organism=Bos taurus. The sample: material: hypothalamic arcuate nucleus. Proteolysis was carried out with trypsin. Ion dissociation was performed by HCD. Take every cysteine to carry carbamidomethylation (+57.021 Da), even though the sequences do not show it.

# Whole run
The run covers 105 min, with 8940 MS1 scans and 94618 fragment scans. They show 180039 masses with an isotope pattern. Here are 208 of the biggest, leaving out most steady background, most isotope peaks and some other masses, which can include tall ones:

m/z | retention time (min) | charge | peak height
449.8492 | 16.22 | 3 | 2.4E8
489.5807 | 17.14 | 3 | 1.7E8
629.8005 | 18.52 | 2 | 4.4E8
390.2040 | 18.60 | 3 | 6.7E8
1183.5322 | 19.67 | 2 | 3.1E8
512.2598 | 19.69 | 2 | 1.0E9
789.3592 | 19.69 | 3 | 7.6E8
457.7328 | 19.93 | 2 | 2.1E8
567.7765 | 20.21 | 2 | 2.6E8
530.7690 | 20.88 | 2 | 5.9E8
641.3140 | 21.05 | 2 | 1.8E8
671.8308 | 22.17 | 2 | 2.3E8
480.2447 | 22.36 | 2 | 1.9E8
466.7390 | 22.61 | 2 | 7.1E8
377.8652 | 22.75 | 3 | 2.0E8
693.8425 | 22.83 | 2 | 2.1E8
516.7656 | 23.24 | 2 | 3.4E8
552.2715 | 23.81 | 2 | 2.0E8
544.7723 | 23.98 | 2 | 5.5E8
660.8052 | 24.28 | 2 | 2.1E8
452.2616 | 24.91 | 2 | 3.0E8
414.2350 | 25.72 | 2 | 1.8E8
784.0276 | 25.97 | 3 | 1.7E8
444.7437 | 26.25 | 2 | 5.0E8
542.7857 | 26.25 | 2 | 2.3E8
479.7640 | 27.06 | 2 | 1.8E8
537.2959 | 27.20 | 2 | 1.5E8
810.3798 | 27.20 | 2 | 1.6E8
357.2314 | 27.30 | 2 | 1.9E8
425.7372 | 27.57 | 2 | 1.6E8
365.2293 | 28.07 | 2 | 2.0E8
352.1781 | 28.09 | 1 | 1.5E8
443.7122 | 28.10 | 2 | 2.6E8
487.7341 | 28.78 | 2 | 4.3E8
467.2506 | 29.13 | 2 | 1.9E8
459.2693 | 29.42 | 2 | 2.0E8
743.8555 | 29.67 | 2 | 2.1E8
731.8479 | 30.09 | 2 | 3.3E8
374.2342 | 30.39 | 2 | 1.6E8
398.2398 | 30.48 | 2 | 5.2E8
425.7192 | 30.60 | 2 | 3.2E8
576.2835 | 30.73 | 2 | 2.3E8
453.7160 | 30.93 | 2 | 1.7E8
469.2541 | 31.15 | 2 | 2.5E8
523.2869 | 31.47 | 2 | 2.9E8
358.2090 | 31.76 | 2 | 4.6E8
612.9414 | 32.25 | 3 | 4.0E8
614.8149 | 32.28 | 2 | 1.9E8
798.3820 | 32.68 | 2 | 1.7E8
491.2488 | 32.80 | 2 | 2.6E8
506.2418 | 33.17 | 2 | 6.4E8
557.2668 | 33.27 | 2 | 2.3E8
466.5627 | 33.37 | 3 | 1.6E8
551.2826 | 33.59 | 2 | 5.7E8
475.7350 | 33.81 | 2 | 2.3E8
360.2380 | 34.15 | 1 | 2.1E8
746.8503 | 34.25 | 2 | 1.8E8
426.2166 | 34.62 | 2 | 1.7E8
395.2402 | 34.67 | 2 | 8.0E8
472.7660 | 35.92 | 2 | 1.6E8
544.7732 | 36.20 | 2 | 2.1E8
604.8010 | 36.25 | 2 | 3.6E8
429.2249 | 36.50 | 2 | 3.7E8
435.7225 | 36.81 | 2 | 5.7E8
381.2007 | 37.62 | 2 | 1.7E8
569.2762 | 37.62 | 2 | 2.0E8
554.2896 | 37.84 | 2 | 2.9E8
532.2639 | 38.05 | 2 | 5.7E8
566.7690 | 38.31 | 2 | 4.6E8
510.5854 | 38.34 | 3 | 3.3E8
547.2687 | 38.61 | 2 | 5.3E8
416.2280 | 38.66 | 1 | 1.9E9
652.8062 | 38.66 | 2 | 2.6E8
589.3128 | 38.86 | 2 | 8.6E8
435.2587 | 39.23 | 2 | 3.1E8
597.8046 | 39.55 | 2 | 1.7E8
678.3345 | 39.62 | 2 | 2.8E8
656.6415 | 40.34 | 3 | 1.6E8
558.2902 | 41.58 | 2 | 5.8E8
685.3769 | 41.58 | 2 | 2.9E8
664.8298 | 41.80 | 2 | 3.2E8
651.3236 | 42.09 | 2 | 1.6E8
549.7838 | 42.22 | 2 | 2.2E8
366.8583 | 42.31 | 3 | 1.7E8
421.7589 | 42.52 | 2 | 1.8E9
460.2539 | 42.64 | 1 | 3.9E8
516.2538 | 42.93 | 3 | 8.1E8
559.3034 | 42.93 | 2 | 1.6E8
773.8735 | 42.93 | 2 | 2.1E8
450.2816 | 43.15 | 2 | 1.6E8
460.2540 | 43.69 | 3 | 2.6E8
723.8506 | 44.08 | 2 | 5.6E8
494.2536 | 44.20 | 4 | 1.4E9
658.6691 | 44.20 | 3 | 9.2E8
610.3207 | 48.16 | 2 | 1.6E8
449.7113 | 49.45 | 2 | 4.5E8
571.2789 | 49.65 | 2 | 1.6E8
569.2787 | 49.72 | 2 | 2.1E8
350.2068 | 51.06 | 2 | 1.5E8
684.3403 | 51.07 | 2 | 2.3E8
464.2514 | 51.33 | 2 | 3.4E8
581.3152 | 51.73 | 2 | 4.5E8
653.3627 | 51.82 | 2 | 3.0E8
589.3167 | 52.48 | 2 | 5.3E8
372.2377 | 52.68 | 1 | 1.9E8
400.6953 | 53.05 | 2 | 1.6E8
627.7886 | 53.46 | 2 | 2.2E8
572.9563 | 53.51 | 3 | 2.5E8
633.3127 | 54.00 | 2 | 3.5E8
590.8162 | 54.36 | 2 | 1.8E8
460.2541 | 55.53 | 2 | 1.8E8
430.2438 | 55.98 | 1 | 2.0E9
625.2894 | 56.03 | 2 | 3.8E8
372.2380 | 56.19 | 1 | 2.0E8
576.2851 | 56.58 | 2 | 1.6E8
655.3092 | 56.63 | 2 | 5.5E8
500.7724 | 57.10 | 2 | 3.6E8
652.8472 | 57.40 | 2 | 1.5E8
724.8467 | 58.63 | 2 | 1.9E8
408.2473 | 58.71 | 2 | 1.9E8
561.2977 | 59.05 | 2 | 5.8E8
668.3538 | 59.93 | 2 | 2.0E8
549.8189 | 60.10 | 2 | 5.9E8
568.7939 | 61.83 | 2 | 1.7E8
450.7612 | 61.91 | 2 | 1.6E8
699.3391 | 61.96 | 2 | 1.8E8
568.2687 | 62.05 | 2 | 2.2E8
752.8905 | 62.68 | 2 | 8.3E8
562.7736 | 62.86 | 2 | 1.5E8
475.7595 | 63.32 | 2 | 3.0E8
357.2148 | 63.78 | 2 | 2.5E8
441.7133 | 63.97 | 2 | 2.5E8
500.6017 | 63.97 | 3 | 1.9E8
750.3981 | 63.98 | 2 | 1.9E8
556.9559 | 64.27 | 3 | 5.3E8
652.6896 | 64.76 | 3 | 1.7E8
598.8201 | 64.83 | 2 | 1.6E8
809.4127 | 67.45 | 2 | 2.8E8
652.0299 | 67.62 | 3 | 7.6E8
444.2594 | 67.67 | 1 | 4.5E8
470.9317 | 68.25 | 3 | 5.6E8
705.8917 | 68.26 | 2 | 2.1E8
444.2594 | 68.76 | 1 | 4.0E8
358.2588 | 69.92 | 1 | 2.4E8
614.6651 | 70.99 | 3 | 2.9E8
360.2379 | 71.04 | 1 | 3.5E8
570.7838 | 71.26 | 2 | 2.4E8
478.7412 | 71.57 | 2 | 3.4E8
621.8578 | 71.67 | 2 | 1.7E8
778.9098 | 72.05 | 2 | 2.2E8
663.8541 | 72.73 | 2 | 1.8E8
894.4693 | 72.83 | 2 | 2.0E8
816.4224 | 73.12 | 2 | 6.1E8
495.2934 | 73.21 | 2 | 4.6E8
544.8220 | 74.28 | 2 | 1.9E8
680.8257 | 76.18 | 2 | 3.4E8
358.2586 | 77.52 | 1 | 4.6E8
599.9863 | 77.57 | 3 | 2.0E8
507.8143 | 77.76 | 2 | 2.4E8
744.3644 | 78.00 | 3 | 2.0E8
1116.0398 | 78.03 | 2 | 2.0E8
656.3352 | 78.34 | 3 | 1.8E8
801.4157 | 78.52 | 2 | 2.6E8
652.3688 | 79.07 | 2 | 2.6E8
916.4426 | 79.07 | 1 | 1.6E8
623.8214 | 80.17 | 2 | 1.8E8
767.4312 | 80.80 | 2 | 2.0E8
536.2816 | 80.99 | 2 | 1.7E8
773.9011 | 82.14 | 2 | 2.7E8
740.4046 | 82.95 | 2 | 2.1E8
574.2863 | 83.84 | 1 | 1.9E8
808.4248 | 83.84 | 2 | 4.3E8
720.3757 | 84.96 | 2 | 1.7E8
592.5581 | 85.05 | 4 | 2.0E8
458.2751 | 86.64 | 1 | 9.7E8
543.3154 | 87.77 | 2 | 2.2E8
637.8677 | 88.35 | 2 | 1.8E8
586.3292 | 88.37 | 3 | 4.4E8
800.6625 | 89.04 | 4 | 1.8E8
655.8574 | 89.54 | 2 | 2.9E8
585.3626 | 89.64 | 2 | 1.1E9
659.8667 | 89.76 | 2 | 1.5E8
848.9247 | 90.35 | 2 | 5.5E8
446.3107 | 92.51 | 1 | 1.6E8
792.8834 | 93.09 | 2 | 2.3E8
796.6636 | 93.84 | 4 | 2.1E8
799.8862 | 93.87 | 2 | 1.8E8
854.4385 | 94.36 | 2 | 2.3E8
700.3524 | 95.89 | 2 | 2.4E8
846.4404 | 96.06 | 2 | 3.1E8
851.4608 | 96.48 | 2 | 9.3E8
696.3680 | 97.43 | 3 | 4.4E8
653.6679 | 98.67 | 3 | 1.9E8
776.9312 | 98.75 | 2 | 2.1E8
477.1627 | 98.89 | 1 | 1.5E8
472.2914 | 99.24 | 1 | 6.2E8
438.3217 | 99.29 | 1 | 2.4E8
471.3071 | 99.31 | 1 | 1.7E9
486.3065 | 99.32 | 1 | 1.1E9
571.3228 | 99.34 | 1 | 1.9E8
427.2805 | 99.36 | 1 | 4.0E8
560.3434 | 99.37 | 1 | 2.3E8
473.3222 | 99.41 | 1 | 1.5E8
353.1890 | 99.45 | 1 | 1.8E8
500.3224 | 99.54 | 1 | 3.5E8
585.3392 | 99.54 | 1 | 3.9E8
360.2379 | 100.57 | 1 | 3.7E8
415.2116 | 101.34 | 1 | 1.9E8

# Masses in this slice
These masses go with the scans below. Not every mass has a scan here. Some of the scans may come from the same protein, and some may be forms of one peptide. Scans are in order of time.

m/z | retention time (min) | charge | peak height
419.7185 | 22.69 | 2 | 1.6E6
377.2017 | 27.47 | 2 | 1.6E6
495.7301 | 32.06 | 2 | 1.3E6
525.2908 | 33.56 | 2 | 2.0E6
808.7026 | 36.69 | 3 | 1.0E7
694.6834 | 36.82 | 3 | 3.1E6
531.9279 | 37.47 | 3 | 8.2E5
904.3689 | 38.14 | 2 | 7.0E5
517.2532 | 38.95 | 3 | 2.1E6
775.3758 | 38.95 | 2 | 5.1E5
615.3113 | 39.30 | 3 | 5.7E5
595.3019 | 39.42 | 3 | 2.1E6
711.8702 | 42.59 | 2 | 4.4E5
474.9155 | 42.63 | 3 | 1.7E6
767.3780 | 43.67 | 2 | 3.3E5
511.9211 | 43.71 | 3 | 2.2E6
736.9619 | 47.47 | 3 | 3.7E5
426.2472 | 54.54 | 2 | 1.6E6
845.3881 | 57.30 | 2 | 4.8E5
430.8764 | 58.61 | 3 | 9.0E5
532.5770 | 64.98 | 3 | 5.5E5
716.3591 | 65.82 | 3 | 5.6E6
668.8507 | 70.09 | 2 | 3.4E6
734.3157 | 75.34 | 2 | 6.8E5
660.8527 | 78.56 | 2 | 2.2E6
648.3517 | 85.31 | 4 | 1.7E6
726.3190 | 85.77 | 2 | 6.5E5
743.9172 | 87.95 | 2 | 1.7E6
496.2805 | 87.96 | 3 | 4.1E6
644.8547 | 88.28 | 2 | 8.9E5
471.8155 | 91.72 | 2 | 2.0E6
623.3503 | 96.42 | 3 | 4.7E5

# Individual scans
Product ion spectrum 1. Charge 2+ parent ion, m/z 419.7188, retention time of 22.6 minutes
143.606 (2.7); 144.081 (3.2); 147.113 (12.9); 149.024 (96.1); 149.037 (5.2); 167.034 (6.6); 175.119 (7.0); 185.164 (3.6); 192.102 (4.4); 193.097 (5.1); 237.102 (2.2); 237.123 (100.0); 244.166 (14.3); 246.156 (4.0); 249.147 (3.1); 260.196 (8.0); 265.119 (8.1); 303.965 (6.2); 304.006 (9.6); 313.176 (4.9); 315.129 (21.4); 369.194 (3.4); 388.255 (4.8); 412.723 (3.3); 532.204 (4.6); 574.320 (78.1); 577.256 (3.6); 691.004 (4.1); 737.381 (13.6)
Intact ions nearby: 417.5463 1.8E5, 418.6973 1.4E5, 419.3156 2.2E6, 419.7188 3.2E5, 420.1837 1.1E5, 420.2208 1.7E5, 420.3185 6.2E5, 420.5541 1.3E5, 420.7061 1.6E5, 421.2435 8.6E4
What it could be: {"TYGEQLK": 0.99}
Fragment matches:
y1: 147.11
y2: 260.20
y3: 388.26
y5: 574.32
y6: 737.38
y6++: 369.19
b2: 265.12
a2: 237.12
internal-GEQ: 315.13

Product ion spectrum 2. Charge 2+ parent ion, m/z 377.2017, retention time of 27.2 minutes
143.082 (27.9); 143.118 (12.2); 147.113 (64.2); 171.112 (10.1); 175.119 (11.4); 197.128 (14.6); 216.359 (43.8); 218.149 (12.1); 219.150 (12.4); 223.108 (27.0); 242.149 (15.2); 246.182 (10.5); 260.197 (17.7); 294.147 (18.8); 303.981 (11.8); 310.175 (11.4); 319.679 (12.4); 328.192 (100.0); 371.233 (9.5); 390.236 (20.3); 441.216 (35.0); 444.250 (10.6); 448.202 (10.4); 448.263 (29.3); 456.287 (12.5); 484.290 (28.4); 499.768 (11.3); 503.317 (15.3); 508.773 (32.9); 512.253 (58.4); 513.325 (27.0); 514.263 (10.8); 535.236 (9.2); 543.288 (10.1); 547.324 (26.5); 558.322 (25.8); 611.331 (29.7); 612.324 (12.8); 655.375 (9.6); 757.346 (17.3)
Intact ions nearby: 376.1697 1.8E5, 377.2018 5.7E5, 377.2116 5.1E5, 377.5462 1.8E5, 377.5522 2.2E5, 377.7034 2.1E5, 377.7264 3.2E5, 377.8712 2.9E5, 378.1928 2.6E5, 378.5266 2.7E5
What it could be: {"AAVAFM(+15.99)K": 0.99}
Fragment matches:
y1: 147.11
y2: 294.15
y3: 441.22
y4: 512.25
b2: 143.08
b3: 242.15
y5-CH4SO: 547.32

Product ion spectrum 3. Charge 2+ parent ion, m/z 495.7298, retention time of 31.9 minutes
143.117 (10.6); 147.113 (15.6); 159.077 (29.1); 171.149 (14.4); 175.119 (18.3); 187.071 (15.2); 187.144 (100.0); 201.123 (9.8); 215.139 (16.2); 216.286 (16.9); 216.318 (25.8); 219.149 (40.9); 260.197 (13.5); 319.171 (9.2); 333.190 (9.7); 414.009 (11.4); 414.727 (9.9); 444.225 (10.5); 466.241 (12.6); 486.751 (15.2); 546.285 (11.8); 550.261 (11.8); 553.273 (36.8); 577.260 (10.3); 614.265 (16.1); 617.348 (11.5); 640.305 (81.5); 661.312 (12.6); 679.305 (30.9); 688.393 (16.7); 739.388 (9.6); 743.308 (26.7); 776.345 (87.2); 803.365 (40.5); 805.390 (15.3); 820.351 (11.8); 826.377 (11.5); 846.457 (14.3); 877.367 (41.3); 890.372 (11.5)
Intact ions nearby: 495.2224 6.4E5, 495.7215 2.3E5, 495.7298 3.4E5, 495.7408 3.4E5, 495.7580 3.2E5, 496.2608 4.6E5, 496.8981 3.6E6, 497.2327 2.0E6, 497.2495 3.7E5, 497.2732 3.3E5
What it could be: {"LGNEDEWK": 0.90}
Fragment matches:
y1: 147.11
y2: 333.19
y4: 577.26
y6: 820.35
y7: 877.37
y3-H2O: 444.23
a2: 143.12
Probably co-isolated: DAYSSFGSR/2 at m/z 495.22, with y1 175.12, b2 187.07, y3 319.17, y4 466.24, y5 553.27, y6 640.31, y7 803.37

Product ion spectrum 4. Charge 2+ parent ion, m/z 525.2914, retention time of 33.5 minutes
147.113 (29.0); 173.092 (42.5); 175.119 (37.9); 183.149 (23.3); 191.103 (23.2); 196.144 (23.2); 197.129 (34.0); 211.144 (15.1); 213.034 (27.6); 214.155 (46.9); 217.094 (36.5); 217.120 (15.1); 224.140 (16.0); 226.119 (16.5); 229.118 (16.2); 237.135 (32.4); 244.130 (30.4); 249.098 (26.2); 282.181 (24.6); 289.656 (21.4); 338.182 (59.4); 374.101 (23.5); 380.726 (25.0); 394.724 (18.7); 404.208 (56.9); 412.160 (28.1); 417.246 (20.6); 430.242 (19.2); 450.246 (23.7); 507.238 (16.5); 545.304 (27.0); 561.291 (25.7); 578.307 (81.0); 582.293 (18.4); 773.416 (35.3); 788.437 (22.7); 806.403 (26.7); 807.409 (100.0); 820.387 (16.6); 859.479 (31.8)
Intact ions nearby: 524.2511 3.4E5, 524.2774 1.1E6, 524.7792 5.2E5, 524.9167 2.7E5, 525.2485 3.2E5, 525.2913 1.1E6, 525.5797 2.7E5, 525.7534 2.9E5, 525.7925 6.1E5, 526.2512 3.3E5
What it could be: {"VHNVQPLAAT": 0.99}
Fragment matches:
y2: 191.10
b2: 237.14
b4: 450.25
b5: 578.31
b5++: 289.66
b6++: 338.18
b7: 788.44
b7++: 394.72
b8: 859.48
b8++: 430.24
y2-H2O: 173.09
y3-H2O: 244.13
internal-PLA: 282.18

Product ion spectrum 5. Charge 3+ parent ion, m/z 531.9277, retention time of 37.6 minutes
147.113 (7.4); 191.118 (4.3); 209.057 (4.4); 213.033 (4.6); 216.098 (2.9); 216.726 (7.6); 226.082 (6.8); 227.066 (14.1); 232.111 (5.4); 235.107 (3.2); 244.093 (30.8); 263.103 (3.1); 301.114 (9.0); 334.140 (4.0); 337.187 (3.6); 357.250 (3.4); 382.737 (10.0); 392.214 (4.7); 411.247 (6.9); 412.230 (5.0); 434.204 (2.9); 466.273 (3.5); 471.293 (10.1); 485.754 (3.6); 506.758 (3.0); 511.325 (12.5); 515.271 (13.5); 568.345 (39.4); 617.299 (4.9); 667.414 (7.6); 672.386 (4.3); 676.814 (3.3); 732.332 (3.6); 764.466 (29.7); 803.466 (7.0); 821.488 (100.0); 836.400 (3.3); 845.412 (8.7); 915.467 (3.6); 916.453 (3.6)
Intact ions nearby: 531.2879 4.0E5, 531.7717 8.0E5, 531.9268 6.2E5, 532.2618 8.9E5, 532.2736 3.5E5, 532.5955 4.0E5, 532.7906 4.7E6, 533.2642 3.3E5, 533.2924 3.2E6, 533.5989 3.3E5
What it could be: {"LQNWAHEEDPQVK": 0.90}
Fragment matches:
y1: 147.11
y4: 471.29
y11++: 676.81
y12-NH3++: 732.33
Probably co-isolated: DQGPVGPGPLK/2 at m/z 532.79, with b2 244.09, b3 301.11, y3 357.25, y5 511.33, y6 568.35, y7 667.41, y8 764.47, y9 821.49

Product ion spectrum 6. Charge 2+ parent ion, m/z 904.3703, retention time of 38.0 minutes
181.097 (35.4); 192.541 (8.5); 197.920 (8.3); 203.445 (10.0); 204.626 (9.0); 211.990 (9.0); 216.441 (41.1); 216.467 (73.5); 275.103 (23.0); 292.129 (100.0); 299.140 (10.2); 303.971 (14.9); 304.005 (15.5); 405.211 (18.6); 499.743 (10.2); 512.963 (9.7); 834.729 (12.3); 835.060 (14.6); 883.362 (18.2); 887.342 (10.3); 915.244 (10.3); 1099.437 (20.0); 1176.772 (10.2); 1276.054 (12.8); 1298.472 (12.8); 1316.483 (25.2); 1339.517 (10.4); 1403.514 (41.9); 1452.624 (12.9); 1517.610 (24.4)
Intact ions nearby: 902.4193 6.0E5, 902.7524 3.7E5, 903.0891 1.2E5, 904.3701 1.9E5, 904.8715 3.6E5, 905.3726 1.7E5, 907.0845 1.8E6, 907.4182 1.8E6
What it could be: {"YQLSGCSEDSCLNM(+15.99)K": 0.90}
Fragment matches:
y7: 883.36
y9: 1099.44
y11: 1316.48
y12: 1403.51
b2: 292.13
b3: 405.21
y11-H2O: 1298.47
y12-CH4SO: 1339.52
b2-NH3: 275.10

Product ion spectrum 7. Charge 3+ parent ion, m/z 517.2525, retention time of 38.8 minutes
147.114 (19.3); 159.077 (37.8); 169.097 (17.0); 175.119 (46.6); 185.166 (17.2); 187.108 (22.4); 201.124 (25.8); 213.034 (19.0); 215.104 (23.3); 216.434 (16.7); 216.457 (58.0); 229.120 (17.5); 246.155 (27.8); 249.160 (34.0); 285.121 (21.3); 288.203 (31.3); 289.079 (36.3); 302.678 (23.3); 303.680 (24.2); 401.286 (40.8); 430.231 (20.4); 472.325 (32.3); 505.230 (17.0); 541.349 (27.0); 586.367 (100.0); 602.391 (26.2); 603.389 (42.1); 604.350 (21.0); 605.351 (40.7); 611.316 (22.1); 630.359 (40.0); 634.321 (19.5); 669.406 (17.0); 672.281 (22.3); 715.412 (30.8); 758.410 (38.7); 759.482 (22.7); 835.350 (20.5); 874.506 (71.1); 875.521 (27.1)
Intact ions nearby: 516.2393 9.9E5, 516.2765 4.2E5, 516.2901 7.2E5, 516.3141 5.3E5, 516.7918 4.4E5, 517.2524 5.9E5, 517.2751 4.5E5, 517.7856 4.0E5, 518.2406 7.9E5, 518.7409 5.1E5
What it could be: {"M(+15.99)TAHTNYENAIIR": 0.99}
Fragment matches:
y1: 175.12
y2: 288.20
y3: 401.29
y4: 472.33
y5: 586.37
y6: 715.41
b6: 672.28
b7: 835.35

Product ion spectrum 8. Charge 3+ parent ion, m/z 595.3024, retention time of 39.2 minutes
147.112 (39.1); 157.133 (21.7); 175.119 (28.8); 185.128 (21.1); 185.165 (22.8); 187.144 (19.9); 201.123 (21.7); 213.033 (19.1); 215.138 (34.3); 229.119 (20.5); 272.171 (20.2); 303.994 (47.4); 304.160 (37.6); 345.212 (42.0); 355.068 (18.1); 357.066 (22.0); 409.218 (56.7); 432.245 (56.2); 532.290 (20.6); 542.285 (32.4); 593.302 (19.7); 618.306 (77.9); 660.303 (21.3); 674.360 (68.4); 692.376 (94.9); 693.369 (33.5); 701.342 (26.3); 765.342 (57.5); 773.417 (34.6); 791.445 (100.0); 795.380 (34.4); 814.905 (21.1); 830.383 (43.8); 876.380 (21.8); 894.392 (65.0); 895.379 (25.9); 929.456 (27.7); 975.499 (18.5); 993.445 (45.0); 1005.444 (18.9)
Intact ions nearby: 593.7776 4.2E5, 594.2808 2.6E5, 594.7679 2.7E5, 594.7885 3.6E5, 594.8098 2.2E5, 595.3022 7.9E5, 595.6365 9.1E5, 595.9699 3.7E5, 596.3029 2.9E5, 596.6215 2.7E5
What it could be: {"AVHTPSVVVEM(+15.99)GESPTK": 0.99}
Fragment matches:
y1: 147.11
y3: 345.21
y4: 432.25
y6: 618.31
y7: 765.34
y8: 894.39
y9: 993.45
b4: 409.22
b6: 593.30
b7: 692.38
b8: 791.45
y7-CH4SO: 701.34
y8-CH4SO: 830.38
y8-H2O: 876.38
y9-CH4SO: 929.46
b7-H2O: 674.36
internal-VE-CO: 201.12
internal-VE: 229.12

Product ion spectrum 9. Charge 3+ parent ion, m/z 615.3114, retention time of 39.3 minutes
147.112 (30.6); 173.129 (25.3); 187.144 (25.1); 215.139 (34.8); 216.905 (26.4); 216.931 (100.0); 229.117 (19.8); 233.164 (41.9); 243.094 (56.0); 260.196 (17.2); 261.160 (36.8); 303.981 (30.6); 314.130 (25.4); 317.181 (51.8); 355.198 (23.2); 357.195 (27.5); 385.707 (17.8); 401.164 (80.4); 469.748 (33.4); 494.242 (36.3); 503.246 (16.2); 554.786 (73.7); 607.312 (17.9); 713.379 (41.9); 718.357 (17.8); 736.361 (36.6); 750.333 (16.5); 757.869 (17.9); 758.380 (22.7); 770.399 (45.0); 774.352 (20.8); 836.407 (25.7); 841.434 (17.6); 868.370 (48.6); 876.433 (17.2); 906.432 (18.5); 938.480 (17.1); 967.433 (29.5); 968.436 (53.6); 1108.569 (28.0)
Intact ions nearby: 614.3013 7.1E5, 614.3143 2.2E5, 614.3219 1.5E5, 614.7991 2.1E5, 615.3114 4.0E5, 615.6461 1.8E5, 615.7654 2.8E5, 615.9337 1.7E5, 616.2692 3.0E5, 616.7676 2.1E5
What it could be: no reliable match

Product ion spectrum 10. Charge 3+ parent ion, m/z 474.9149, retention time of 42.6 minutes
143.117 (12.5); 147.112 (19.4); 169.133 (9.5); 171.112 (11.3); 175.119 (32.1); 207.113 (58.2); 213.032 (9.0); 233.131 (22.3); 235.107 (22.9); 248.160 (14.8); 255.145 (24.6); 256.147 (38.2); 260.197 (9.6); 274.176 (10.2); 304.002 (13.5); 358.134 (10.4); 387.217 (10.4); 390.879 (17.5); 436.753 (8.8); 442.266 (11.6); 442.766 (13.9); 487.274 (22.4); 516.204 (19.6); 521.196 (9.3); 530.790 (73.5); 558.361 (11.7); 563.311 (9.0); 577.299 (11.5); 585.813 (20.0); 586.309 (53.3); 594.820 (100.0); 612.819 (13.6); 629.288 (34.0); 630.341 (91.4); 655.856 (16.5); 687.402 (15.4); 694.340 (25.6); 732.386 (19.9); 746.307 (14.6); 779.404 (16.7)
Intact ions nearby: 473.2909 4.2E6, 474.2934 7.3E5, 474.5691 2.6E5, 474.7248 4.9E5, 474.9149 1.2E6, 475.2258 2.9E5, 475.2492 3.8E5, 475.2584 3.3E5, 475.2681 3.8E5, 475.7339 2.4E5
What it could be: {"YAQSTVEEALRR": 0.99}
Fragment matches:
y1: 175.12
y6++: 387.22
y7++: 436.75
y8++: 487.27
y9++: 530.79
y10++: 594.82
y11++: 630.34
b2: 235.11
y10-H2O++: 585.81
y10-NH3++: 586.31
a2: 207.11

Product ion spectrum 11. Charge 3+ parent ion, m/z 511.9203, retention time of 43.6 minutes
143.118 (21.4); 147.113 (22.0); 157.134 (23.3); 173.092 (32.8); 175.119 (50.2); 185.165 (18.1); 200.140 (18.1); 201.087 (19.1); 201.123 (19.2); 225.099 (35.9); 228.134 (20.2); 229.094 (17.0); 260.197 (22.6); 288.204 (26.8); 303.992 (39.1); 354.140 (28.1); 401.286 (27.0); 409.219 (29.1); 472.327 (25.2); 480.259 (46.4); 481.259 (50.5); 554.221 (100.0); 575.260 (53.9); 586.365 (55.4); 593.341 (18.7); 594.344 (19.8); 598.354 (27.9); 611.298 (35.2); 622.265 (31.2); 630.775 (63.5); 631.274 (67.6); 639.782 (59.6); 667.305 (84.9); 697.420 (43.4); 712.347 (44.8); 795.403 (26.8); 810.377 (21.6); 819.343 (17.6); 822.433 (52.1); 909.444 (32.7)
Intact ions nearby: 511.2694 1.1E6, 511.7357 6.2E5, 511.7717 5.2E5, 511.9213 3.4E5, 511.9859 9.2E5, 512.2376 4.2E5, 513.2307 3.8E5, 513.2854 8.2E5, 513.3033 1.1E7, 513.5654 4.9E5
Against scan 7, this peptide measures about 16.00 Da lighter. Recurring here: scan 7's y1, y2, y3, y4 and y5. Moved by the same mass: scan 7's b7 to 819.34.
What it could be: {"MTAHTNYENAIIR": 0.90}
Fragment matches:
y1: 175.12
y2: 288.20
y3: 401.29
y4: 472.33
y5: 586.37
b7: 819.34

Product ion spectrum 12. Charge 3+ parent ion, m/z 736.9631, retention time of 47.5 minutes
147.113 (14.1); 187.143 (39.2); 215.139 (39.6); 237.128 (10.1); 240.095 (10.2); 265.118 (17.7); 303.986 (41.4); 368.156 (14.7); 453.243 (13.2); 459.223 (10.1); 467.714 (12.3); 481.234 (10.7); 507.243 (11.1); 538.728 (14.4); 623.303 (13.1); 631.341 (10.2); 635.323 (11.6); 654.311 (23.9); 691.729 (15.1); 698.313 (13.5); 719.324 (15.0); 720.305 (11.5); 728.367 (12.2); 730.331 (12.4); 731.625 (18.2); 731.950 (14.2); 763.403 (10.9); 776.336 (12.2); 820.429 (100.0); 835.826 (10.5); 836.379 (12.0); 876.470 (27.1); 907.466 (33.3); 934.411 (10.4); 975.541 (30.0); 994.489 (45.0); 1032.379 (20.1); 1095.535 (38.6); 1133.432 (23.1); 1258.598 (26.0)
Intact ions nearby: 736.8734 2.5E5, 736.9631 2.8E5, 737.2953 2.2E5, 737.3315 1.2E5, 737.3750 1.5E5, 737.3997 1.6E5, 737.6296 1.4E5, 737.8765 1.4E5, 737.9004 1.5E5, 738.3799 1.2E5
What it could be: none found

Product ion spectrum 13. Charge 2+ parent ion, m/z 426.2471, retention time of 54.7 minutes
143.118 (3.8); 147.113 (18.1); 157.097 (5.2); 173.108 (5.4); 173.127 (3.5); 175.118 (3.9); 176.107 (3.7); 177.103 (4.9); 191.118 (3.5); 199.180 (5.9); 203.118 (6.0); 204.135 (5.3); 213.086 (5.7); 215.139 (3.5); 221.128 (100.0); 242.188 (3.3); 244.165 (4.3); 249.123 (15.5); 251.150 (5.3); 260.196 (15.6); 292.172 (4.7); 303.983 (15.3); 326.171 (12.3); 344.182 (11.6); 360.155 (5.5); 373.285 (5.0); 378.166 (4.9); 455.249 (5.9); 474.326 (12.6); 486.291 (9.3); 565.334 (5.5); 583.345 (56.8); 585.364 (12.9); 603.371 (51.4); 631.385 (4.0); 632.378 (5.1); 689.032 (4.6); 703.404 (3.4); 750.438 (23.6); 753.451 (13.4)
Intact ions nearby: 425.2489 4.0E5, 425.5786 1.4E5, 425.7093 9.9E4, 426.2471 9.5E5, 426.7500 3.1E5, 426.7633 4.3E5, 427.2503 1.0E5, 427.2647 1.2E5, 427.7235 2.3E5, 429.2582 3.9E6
What it could be: {"TFETIIK": 0.99}
Fragment matches:
y1: 147.11
y2: 260.20
y3: 373.29
y4: 474.33
y5: 603.37
y6: 750.44
b2: 249.12
b3: 378.17
y2-H2O: 242.19
y5-H2O: 585.36
b3-H2O: 360.16
a2: 221.13
internal-TI: 215.14
internal-ETI-H2O: 326.17
internal-ETI: 344.18

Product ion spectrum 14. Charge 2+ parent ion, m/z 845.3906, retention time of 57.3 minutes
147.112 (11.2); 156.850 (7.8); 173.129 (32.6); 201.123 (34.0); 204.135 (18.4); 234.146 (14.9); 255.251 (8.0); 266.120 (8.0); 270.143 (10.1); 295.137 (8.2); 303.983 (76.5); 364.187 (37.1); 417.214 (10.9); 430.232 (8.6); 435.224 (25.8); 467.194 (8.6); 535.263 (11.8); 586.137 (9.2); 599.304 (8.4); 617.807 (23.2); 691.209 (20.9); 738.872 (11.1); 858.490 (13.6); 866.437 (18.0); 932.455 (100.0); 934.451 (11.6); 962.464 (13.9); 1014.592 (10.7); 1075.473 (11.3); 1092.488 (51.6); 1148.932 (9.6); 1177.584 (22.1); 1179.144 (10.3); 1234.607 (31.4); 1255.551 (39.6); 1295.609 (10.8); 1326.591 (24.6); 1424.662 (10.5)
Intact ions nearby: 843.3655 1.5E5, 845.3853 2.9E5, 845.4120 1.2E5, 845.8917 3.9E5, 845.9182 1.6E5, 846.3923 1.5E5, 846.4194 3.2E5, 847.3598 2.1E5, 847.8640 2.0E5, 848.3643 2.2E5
What it could be: {"SLYAYCPETEEISK": 0.99}
Fragment matches:
y1: 147.11
y2: 234.15
y8: 932.46
y9: 1092.49
y10: 1255.55
y11: 1326.59
b2: 201.12
b3: 364.19
b4: 435.22
y9-NH3: 1075.47
b4-H2O: 417.21
a2: 173.13

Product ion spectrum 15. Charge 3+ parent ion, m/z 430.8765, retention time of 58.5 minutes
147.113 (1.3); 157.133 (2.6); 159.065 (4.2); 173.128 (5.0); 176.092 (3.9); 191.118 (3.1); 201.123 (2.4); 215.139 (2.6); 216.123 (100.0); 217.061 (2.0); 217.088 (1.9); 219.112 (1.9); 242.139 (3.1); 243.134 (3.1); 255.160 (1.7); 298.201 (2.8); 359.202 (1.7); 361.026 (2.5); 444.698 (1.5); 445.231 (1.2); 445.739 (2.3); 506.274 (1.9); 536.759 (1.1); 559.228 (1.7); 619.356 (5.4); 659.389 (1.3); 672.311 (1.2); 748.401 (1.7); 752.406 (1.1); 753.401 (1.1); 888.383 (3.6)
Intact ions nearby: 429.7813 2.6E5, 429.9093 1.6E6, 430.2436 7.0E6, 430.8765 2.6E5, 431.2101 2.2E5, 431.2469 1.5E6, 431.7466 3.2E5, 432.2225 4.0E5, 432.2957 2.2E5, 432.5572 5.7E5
What it could be: {"ASPTSDIESVER": 0.90}
Fragment matches:
b6: 559.23
b7: 672.31
b9: 888.38

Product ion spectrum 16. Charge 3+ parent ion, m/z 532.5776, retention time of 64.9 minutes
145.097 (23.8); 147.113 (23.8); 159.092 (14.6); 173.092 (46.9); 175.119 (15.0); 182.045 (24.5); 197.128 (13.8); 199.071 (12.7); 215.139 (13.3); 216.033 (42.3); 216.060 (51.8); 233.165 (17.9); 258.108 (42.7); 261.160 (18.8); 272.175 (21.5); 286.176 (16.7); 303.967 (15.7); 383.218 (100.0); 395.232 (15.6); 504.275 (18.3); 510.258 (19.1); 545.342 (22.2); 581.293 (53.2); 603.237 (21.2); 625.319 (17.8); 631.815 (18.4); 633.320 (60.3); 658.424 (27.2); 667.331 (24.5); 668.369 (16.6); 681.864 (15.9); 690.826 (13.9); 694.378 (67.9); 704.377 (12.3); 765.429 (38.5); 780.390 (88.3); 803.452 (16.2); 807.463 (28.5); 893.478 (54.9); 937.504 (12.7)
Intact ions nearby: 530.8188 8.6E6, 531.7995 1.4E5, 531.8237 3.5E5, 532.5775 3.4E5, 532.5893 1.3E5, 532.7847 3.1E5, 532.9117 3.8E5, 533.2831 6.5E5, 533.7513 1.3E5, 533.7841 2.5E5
What it could be: {"DM(+15.99)ACEWELLERK": 0.90}
Fragment matches:
y1: 147.11
y4: 545.34
y5: 658.42
y9++: 631.82
y10++: 667.33
b2-CH4SO: 199.07
immonium W: 159.09
Probably co-isolated: GAEILADTFK/2 at m/z 532.79, with b3 258.11, y3 395.23, y4 510.26, y5 581.29, y6 694.38, y7 807.46

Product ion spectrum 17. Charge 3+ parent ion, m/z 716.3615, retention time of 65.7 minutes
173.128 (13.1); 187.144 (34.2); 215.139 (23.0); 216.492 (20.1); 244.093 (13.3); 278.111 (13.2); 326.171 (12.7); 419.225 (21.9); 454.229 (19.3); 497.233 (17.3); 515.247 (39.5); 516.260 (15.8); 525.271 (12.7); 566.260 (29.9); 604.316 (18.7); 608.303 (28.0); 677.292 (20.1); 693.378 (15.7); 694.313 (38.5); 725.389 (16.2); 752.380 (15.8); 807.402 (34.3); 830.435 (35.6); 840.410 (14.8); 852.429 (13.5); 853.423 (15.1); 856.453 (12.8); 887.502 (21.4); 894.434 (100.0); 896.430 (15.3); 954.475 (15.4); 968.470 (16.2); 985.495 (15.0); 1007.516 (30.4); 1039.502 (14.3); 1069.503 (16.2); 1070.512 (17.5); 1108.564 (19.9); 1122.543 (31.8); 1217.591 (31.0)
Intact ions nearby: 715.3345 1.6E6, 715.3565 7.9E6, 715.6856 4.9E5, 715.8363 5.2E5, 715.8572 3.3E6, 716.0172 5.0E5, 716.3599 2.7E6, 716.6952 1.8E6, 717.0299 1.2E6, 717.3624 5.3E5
What it could be: {"LGTDQPLDQATISLQM(+15.99)GTNK": 0.99}
Fragment matches:
y4: 419.23
y5: 566.26
y6: 694.31
y7: 807.40
y8: 894.43
y9: 1007.52
y10: 1108.56
b5: 515.25
b7: 725.39
b8: 840.41
b9: 968.47
b10: 1039.50
y6-NH3: 677.29
y8-CH4SO: 830.44
b5-H2O: 497.23
b11-H2O: 1122.54
internal-TI-CO: 187.14
internal-TI: 215.14
internal-DQ: 244.09
internal-PLD: 326.17
internal-DQPL: 454.23
internal-PLDQA: 525.27

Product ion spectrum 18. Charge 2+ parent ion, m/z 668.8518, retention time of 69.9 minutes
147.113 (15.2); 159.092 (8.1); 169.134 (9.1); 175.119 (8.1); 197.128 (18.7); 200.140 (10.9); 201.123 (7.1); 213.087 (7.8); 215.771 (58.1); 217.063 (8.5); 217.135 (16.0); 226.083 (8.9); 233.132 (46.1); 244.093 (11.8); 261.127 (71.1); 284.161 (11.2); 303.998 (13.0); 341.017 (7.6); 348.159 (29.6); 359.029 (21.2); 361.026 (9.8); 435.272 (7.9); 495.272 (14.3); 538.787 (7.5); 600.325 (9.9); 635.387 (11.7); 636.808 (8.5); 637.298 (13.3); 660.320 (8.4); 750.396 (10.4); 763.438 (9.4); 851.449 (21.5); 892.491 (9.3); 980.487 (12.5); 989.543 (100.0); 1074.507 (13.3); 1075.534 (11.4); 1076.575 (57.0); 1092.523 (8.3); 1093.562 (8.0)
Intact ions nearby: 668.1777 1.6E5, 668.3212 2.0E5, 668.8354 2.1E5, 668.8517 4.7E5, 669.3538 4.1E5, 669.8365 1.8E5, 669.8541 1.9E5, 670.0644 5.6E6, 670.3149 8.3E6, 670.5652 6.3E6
What it could be: {"M(+15.99)LSPEQTVLFR": 0.99}
Fragment matches:
y1: 175.12
y3: 435.27
y5: 635.39
y7: 892.49
y8: 989.54
y8++: 495.27
y9: 1076.58
y9++: 538.79
b2: 261.13
b3: 348.16
b2-CH4SO: 197.13
b3-CH4SO: 284.16
a2: 233.13
internal-LS: 201.12

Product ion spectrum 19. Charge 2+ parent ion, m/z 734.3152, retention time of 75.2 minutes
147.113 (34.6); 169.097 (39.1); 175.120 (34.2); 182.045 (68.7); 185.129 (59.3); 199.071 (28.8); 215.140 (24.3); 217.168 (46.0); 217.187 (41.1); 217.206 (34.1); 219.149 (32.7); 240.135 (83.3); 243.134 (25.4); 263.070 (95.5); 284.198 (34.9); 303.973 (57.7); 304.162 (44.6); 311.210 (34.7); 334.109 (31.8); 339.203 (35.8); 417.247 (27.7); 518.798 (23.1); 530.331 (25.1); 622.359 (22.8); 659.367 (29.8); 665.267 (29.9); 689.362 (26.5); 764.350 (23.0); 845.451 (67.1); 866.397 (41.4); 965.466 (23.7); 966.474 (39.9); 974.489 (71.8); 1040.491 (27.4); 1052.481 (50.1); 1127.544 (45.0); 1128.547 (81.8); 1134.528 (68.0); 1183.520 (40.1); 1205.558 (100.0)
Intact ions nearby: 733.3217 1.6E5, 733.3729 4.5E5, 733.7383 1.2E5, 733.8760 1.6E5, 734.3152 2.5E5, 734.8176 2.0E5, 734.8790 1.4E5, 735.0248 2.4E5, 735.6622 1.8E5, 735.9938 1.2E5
What it could be: {"DM(+15.99)ACEWELLER": 0.99}
Fragment matches:
y1: 175.12
y2: 304.16
y3: 417.25
y4: 530.33
y5: 659.37
y6: 845.45
y7: 974.49
y8: 1134.53
y9: 1205.56
b2: 263.07
b3: 334.11
b2-CH4SO: 199.07

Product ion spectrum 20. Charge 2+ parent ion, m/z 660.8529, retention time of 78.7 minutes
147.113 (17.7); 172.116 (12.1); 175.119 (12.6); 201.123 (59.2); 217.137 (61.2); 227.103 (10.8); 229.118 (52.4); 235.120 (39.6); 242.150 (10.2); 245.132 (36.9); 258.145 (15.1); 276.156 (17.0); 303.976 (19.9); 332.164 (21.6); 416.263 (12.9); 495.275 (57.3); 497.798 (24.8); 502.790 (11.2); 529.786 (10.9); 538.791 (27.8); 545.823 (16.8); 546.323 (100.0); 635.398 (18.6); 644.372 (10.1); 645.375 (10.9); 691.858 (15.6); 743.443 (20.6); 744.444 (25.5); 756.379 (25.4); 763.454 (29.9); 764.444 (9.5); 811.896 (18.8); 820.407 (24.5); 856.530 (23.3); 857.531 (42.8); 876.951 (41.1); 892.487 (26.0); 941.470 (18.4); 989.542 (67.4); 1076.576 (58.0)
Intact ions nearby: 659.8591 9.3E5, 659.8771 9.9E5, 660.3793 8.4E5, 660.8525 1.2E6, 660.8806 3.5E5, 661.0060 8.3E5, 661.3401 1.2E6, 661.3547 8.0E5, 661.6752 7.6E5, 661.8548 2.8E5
Against scan 18, the neutral mass is about 16.00 Da lighter. Recurring here: that scan's y1, y7, y8, y8++, y9 and y9++. Shifted by that mass: scan 18's b2 to 245.13, b3 to 332.16.
What it could be: {"MLSPEQTVLFR": 0.99}
Fragment matches:
y1: 175.12
y6: 763.45
y7: 892.49
y8: 989.54
y8++: 495.28
y9: 1076.58
y9++: 538.79
b2: 245.13
b3: 332.16
y9-H2O++: 529.79
a2: 217.14

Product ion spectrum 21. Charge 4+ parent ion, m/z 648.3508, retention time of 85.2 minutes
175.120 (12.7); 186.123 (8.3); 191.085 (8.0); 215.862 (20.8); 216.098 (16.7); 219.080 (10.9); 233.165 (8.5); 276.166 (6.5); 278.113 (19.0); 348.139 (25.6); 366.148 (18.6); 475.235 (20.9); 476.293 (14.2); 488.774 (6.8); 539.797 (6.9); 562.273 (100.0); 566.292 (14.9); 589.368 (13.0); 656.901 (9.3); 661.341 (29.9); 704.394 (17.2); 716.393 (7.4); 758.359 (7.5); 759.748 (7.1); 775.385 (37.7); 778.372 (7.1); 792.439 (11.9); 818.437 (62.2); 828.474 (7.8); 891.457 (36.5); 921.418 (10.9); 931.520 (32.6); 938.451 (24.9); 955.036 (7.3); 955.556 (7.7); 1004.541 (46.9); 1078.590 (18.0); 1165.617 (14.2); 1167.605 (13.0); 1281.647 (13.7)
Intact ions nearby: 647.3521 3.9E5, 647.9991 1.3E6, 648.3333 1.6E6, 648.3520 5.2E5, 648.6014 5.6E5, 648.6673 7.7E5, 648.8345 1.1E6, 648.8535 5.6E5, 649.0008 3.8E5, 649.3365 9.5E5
What it could be: {"TNVETHGPVVEDNRLVELISLQK": 0.60, "none of these": 0.40}
Fragment matches:
y11++: 656.90
y14++: 828.47
y17++: 955.04
y19+++: 716.39
y21+++: 792.44
b2: 216.10

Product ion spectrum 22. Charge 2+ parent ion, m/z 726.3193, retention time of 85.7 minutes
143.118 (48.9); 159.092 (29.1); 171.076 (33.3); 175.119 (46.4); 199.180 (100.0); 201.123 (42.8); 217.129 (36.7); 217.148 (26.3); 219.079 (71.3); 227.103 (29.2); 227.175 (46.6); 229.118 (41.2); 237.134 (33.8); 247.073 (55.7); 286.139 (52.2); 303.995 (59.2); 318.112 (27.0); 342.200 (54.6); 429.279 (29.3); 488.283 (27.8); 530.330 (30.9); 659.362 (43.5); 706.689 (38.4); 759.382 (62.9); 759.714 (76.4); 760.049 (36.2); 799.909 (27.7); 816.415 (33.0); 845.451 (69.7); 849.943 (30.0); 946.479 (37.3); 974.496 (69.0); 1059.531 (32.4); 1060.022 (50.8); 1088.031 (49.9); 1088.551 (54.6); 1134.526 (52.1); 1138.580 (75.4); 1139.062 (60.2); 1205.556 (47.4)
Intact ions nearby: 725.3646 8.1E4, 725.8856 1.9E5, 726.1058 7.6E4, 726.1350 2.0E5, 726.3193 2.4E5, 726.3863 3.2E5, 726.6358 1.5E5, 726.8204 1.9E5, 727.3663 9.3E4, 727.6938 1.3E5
Compared with scan 19, the neutral mass is about 15.99 Da lighter. Recurring here: scan 19's y1, y4, y5, y6, y7, y8 and y9. Shifted by that mass: scan 19's b2 to 247.07, b3 to 318.11.
What it could be: {"DMACEWELLER": 0.99}
Fragment matches:
y1: 175.12
y4: 530.33
y5: 659.36
y6: 845.45
y7: 974.50
y8: 1134.53
y9: 1205.56
b2: 247.07
b3: 318.11
a2: 219.08
immonium W: 159.09

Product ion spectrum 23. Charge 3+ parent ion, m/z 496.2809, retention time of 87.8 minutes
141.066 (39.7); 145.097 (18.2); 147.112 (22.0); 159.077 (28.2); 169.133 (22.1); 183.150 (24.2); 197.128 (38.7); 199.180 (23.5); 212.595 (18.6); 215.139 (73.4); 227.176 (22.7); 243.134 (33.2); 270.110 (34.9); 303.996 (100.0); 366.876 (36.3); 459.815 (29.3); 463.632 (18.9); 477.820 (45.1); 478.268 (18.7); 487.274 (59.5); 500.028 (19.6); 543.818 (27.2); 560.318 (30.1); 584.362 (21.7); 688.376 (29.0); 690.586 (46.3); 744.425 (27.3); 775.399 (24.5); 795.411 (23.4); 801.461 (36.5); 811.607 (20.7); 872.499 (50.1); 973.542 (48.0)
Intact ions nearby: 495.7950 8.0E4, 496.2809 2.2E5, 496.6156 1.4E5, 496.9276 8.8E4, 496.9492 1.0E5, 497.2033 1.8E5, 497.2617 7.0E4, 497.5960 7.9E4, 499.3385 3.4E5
What it could be: {"GTEILTALQHIYK": 0.99}
Fragment matches:
y1: 147.11
y4: 560.32
y5: 688.38
y6: 801.46
y7: 872.50
y8: 973.54
y8++: 487.27
y9++: 543.82
b2: 159.08
y8-H2O++: 478.27
b2-H2O: 141.07
b3-H2O: 270.11

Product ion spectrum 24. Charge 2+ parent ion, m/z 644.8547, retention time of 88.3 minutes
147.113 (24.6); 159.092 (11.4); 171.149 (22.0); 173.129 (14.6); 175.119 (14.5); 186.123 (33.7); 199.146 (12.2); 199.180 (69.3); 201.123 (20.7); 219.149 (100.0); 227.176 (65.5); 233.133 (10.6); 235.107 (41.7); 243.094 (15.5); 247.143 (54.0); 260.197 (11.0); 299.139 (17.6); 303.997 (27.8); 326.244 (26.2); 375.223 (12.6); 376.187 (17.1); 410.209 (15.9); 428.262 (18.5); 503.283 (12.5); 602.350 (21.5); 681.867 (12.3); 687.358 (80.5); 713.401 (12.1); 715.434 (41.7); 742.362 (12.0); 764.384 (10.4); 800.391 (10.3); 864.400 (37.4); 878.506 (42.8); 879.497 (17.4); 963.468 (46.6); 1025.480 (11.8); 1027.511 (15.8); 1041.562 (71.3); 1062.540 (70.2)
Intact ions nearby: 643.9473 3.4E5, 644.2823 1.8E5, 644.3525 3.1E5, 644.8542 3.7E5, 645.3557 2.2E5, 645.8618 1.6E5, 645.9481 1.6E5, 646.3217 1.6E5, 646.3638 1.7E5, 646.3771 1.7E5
What it could be: unidentified

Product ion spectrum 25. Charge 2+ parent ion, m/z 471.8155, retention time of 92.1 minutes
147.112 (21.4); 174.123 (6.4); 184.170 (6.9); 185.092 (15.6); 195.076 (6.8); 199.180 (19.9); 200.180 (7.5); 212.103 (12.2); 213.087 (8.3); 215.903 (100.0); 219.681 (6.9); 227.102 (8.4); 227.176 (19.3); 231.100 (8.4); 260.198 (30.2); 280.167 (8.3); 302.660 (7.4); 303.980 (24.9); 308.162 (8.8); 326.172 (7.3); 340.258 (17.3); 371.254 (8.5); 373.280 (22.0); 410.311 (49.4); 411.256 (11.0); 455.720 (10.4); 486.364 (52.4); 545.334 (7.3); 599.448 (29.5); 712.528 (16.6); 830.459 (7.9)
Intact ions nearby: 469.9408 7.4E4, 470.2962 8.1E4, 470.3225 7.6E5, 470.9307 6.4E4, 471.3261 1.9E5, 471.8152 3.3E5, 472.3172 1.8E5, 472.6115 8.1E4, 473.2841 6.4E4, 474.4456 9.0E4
What it could be: {"ETLILLLK": 0.99}
Fragment matches:
y1: 147.11
y2: 260.20
y3: 373.28
y4: 486.36
y5: 599.45
y6: 712.53
b2: 231.10
b2-H2O: 213.09
b3-H2O: 326.17
internal-LIL: 340.26

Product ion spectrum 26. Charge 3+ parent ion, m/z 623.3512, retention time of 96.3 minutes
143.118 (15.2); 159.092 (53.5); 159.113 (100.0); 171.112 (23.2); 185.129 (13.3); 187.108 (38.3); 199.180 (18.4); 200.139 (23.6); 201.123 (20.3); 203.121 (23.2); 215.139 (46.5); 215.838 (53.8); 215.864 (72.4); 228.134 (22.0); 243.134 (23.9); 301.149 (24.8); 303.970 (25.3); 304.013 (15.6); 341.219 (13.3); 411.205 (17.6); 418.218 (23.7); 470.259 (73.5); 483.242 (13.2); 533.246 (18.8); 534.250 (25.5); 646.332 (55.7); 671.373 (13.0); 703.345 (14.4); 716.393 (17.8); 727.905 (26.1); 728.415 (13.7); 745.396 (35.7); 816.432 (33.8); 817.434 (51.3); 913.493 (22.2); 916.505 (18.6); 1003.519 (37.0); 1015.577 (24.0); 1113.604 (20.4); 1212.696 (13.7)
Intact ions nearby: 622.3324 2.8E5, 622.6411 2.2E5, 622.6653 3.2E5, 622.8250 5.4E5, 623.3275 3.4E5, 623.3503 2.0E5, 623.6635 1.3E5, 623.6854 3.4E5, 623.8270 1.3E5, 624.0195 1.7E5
What it could be: {"SVNLIEVSLSDLKPPEK": 0.99}
Fragment matches:
y4: 470.26
y8: 913.49
y10: 1113.60
y11: 1212.70
y12++: 671.37
y13++: 727.91
b2: 187.11
b3: 301.15
a2: 159.11
internal-NLI: 341.22

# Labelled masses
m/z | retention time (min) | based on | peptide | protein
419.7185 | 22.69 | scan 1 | TYGEQLK | MX1
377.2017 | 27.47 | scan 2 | AAVAFM(+15.99)K | VWA5A
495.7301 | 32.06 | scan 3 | LGNEDEWK | MX1
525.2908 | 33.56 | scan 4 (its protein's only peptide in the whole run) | VHNVQPLAAT | NRSN1 (rests on one peptide)
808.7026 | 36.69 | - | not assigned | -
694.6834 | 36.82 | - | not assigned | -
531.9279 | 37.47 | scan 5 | LQNWAHEEDPQVK | VPS11
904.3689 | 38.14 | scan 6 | YQLSGCSEDSCLNM(+15.99)K | VWA5A
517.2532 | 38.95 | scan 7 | M(+15.99)TAHTNYENAIIR | VWA5A
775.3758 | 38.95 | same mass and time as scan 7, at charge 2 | M(+15.99)TAHTNYENAIIR | VWA5A
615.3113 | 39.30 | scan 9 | not assigned | -
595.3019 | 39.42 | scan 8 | AVHTPSVVVEM(+15.99)GESPTK | VWA5A
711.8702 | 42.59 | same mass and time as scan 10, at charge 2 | YAQSTVEEALRR | VWA5A
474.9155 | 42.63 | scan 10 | YAQSTVEEALRR | VWA5A
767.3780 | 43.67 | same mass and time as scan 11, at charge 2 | MTAHTNYENAIIR | VWA5A
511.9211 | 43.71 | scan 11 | MTAHTNYENAIIR | VWA5A
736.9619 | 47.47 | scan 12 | not assigned | -
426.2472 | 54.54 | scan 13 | TFETIIK | MX1
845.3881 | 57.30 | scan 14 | SLYAYCPETEEISK | CAMSAP2
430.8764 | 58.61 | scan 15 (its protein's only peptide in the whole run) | ASPTSDIESVER | DCAF5 (rests on one peptide)
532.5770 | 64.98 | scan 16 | DM(+15.99)ACEWELLERK | VWA5A
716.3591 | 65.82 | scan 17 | LGTDQPLDQATISLQM(+15.99)GTNK | CNN1
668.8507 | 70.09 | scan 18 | M(+15.99)LSPEQTVLFR | VWA5A
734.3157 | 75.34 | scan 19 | DM(+15.99)ACEWELLER | VWA5A
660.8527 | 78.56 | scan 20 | MLSPEQTVLFR | VWA5A
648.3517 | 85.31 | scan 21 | TNVETHGPVVEDNRLVELISLQK (uncertain) | VWA5A, if the peptide is right
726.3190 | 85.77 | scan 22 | DMACEWELLER | VWA5A
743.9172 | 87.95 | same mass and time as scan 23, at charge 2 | GTEILTALQHIYK | VWA5A
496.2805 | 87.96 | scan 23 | GTEILTALQHIYK | VWA5A
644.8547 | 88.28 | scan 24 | not assigned | -
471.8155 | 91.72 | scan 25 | ETLILLLK | VWA5A
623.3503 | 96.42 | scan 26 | SVNLIEVSLSDLKPPEK | CAMSAP2

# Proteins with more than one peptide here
- Scans 1, 3 and 13: 3 peptides of Interferon-induced GTP-binding protein Mx1 (MX1, P79135). These scans cover residues 103-110, 442-448 and 593-599 of its 648 residues.
- Scans 2, 6, 7, 8, 10, 11, 16, 18, 19, 20, 22, 23 and 25: 10 peptides of von Willebrand factor A domain-containing protein 5A (VWA5A, F1N0E6). These scans cover residues 81-93, 153-167, 236-252, 311-318, 345-356, 366-378, 483-493, 739-750 and 769-775 of its 785 residues. Scan 21 may belong here too.
- Scans 14 and 26: 2 peptides of Calmodulin regulated spectrin associated protein family member 2 (CAMSAP2, G5E5A1). These scans cover residues 1082-1098 and 1382-1395 of its 1460 residues.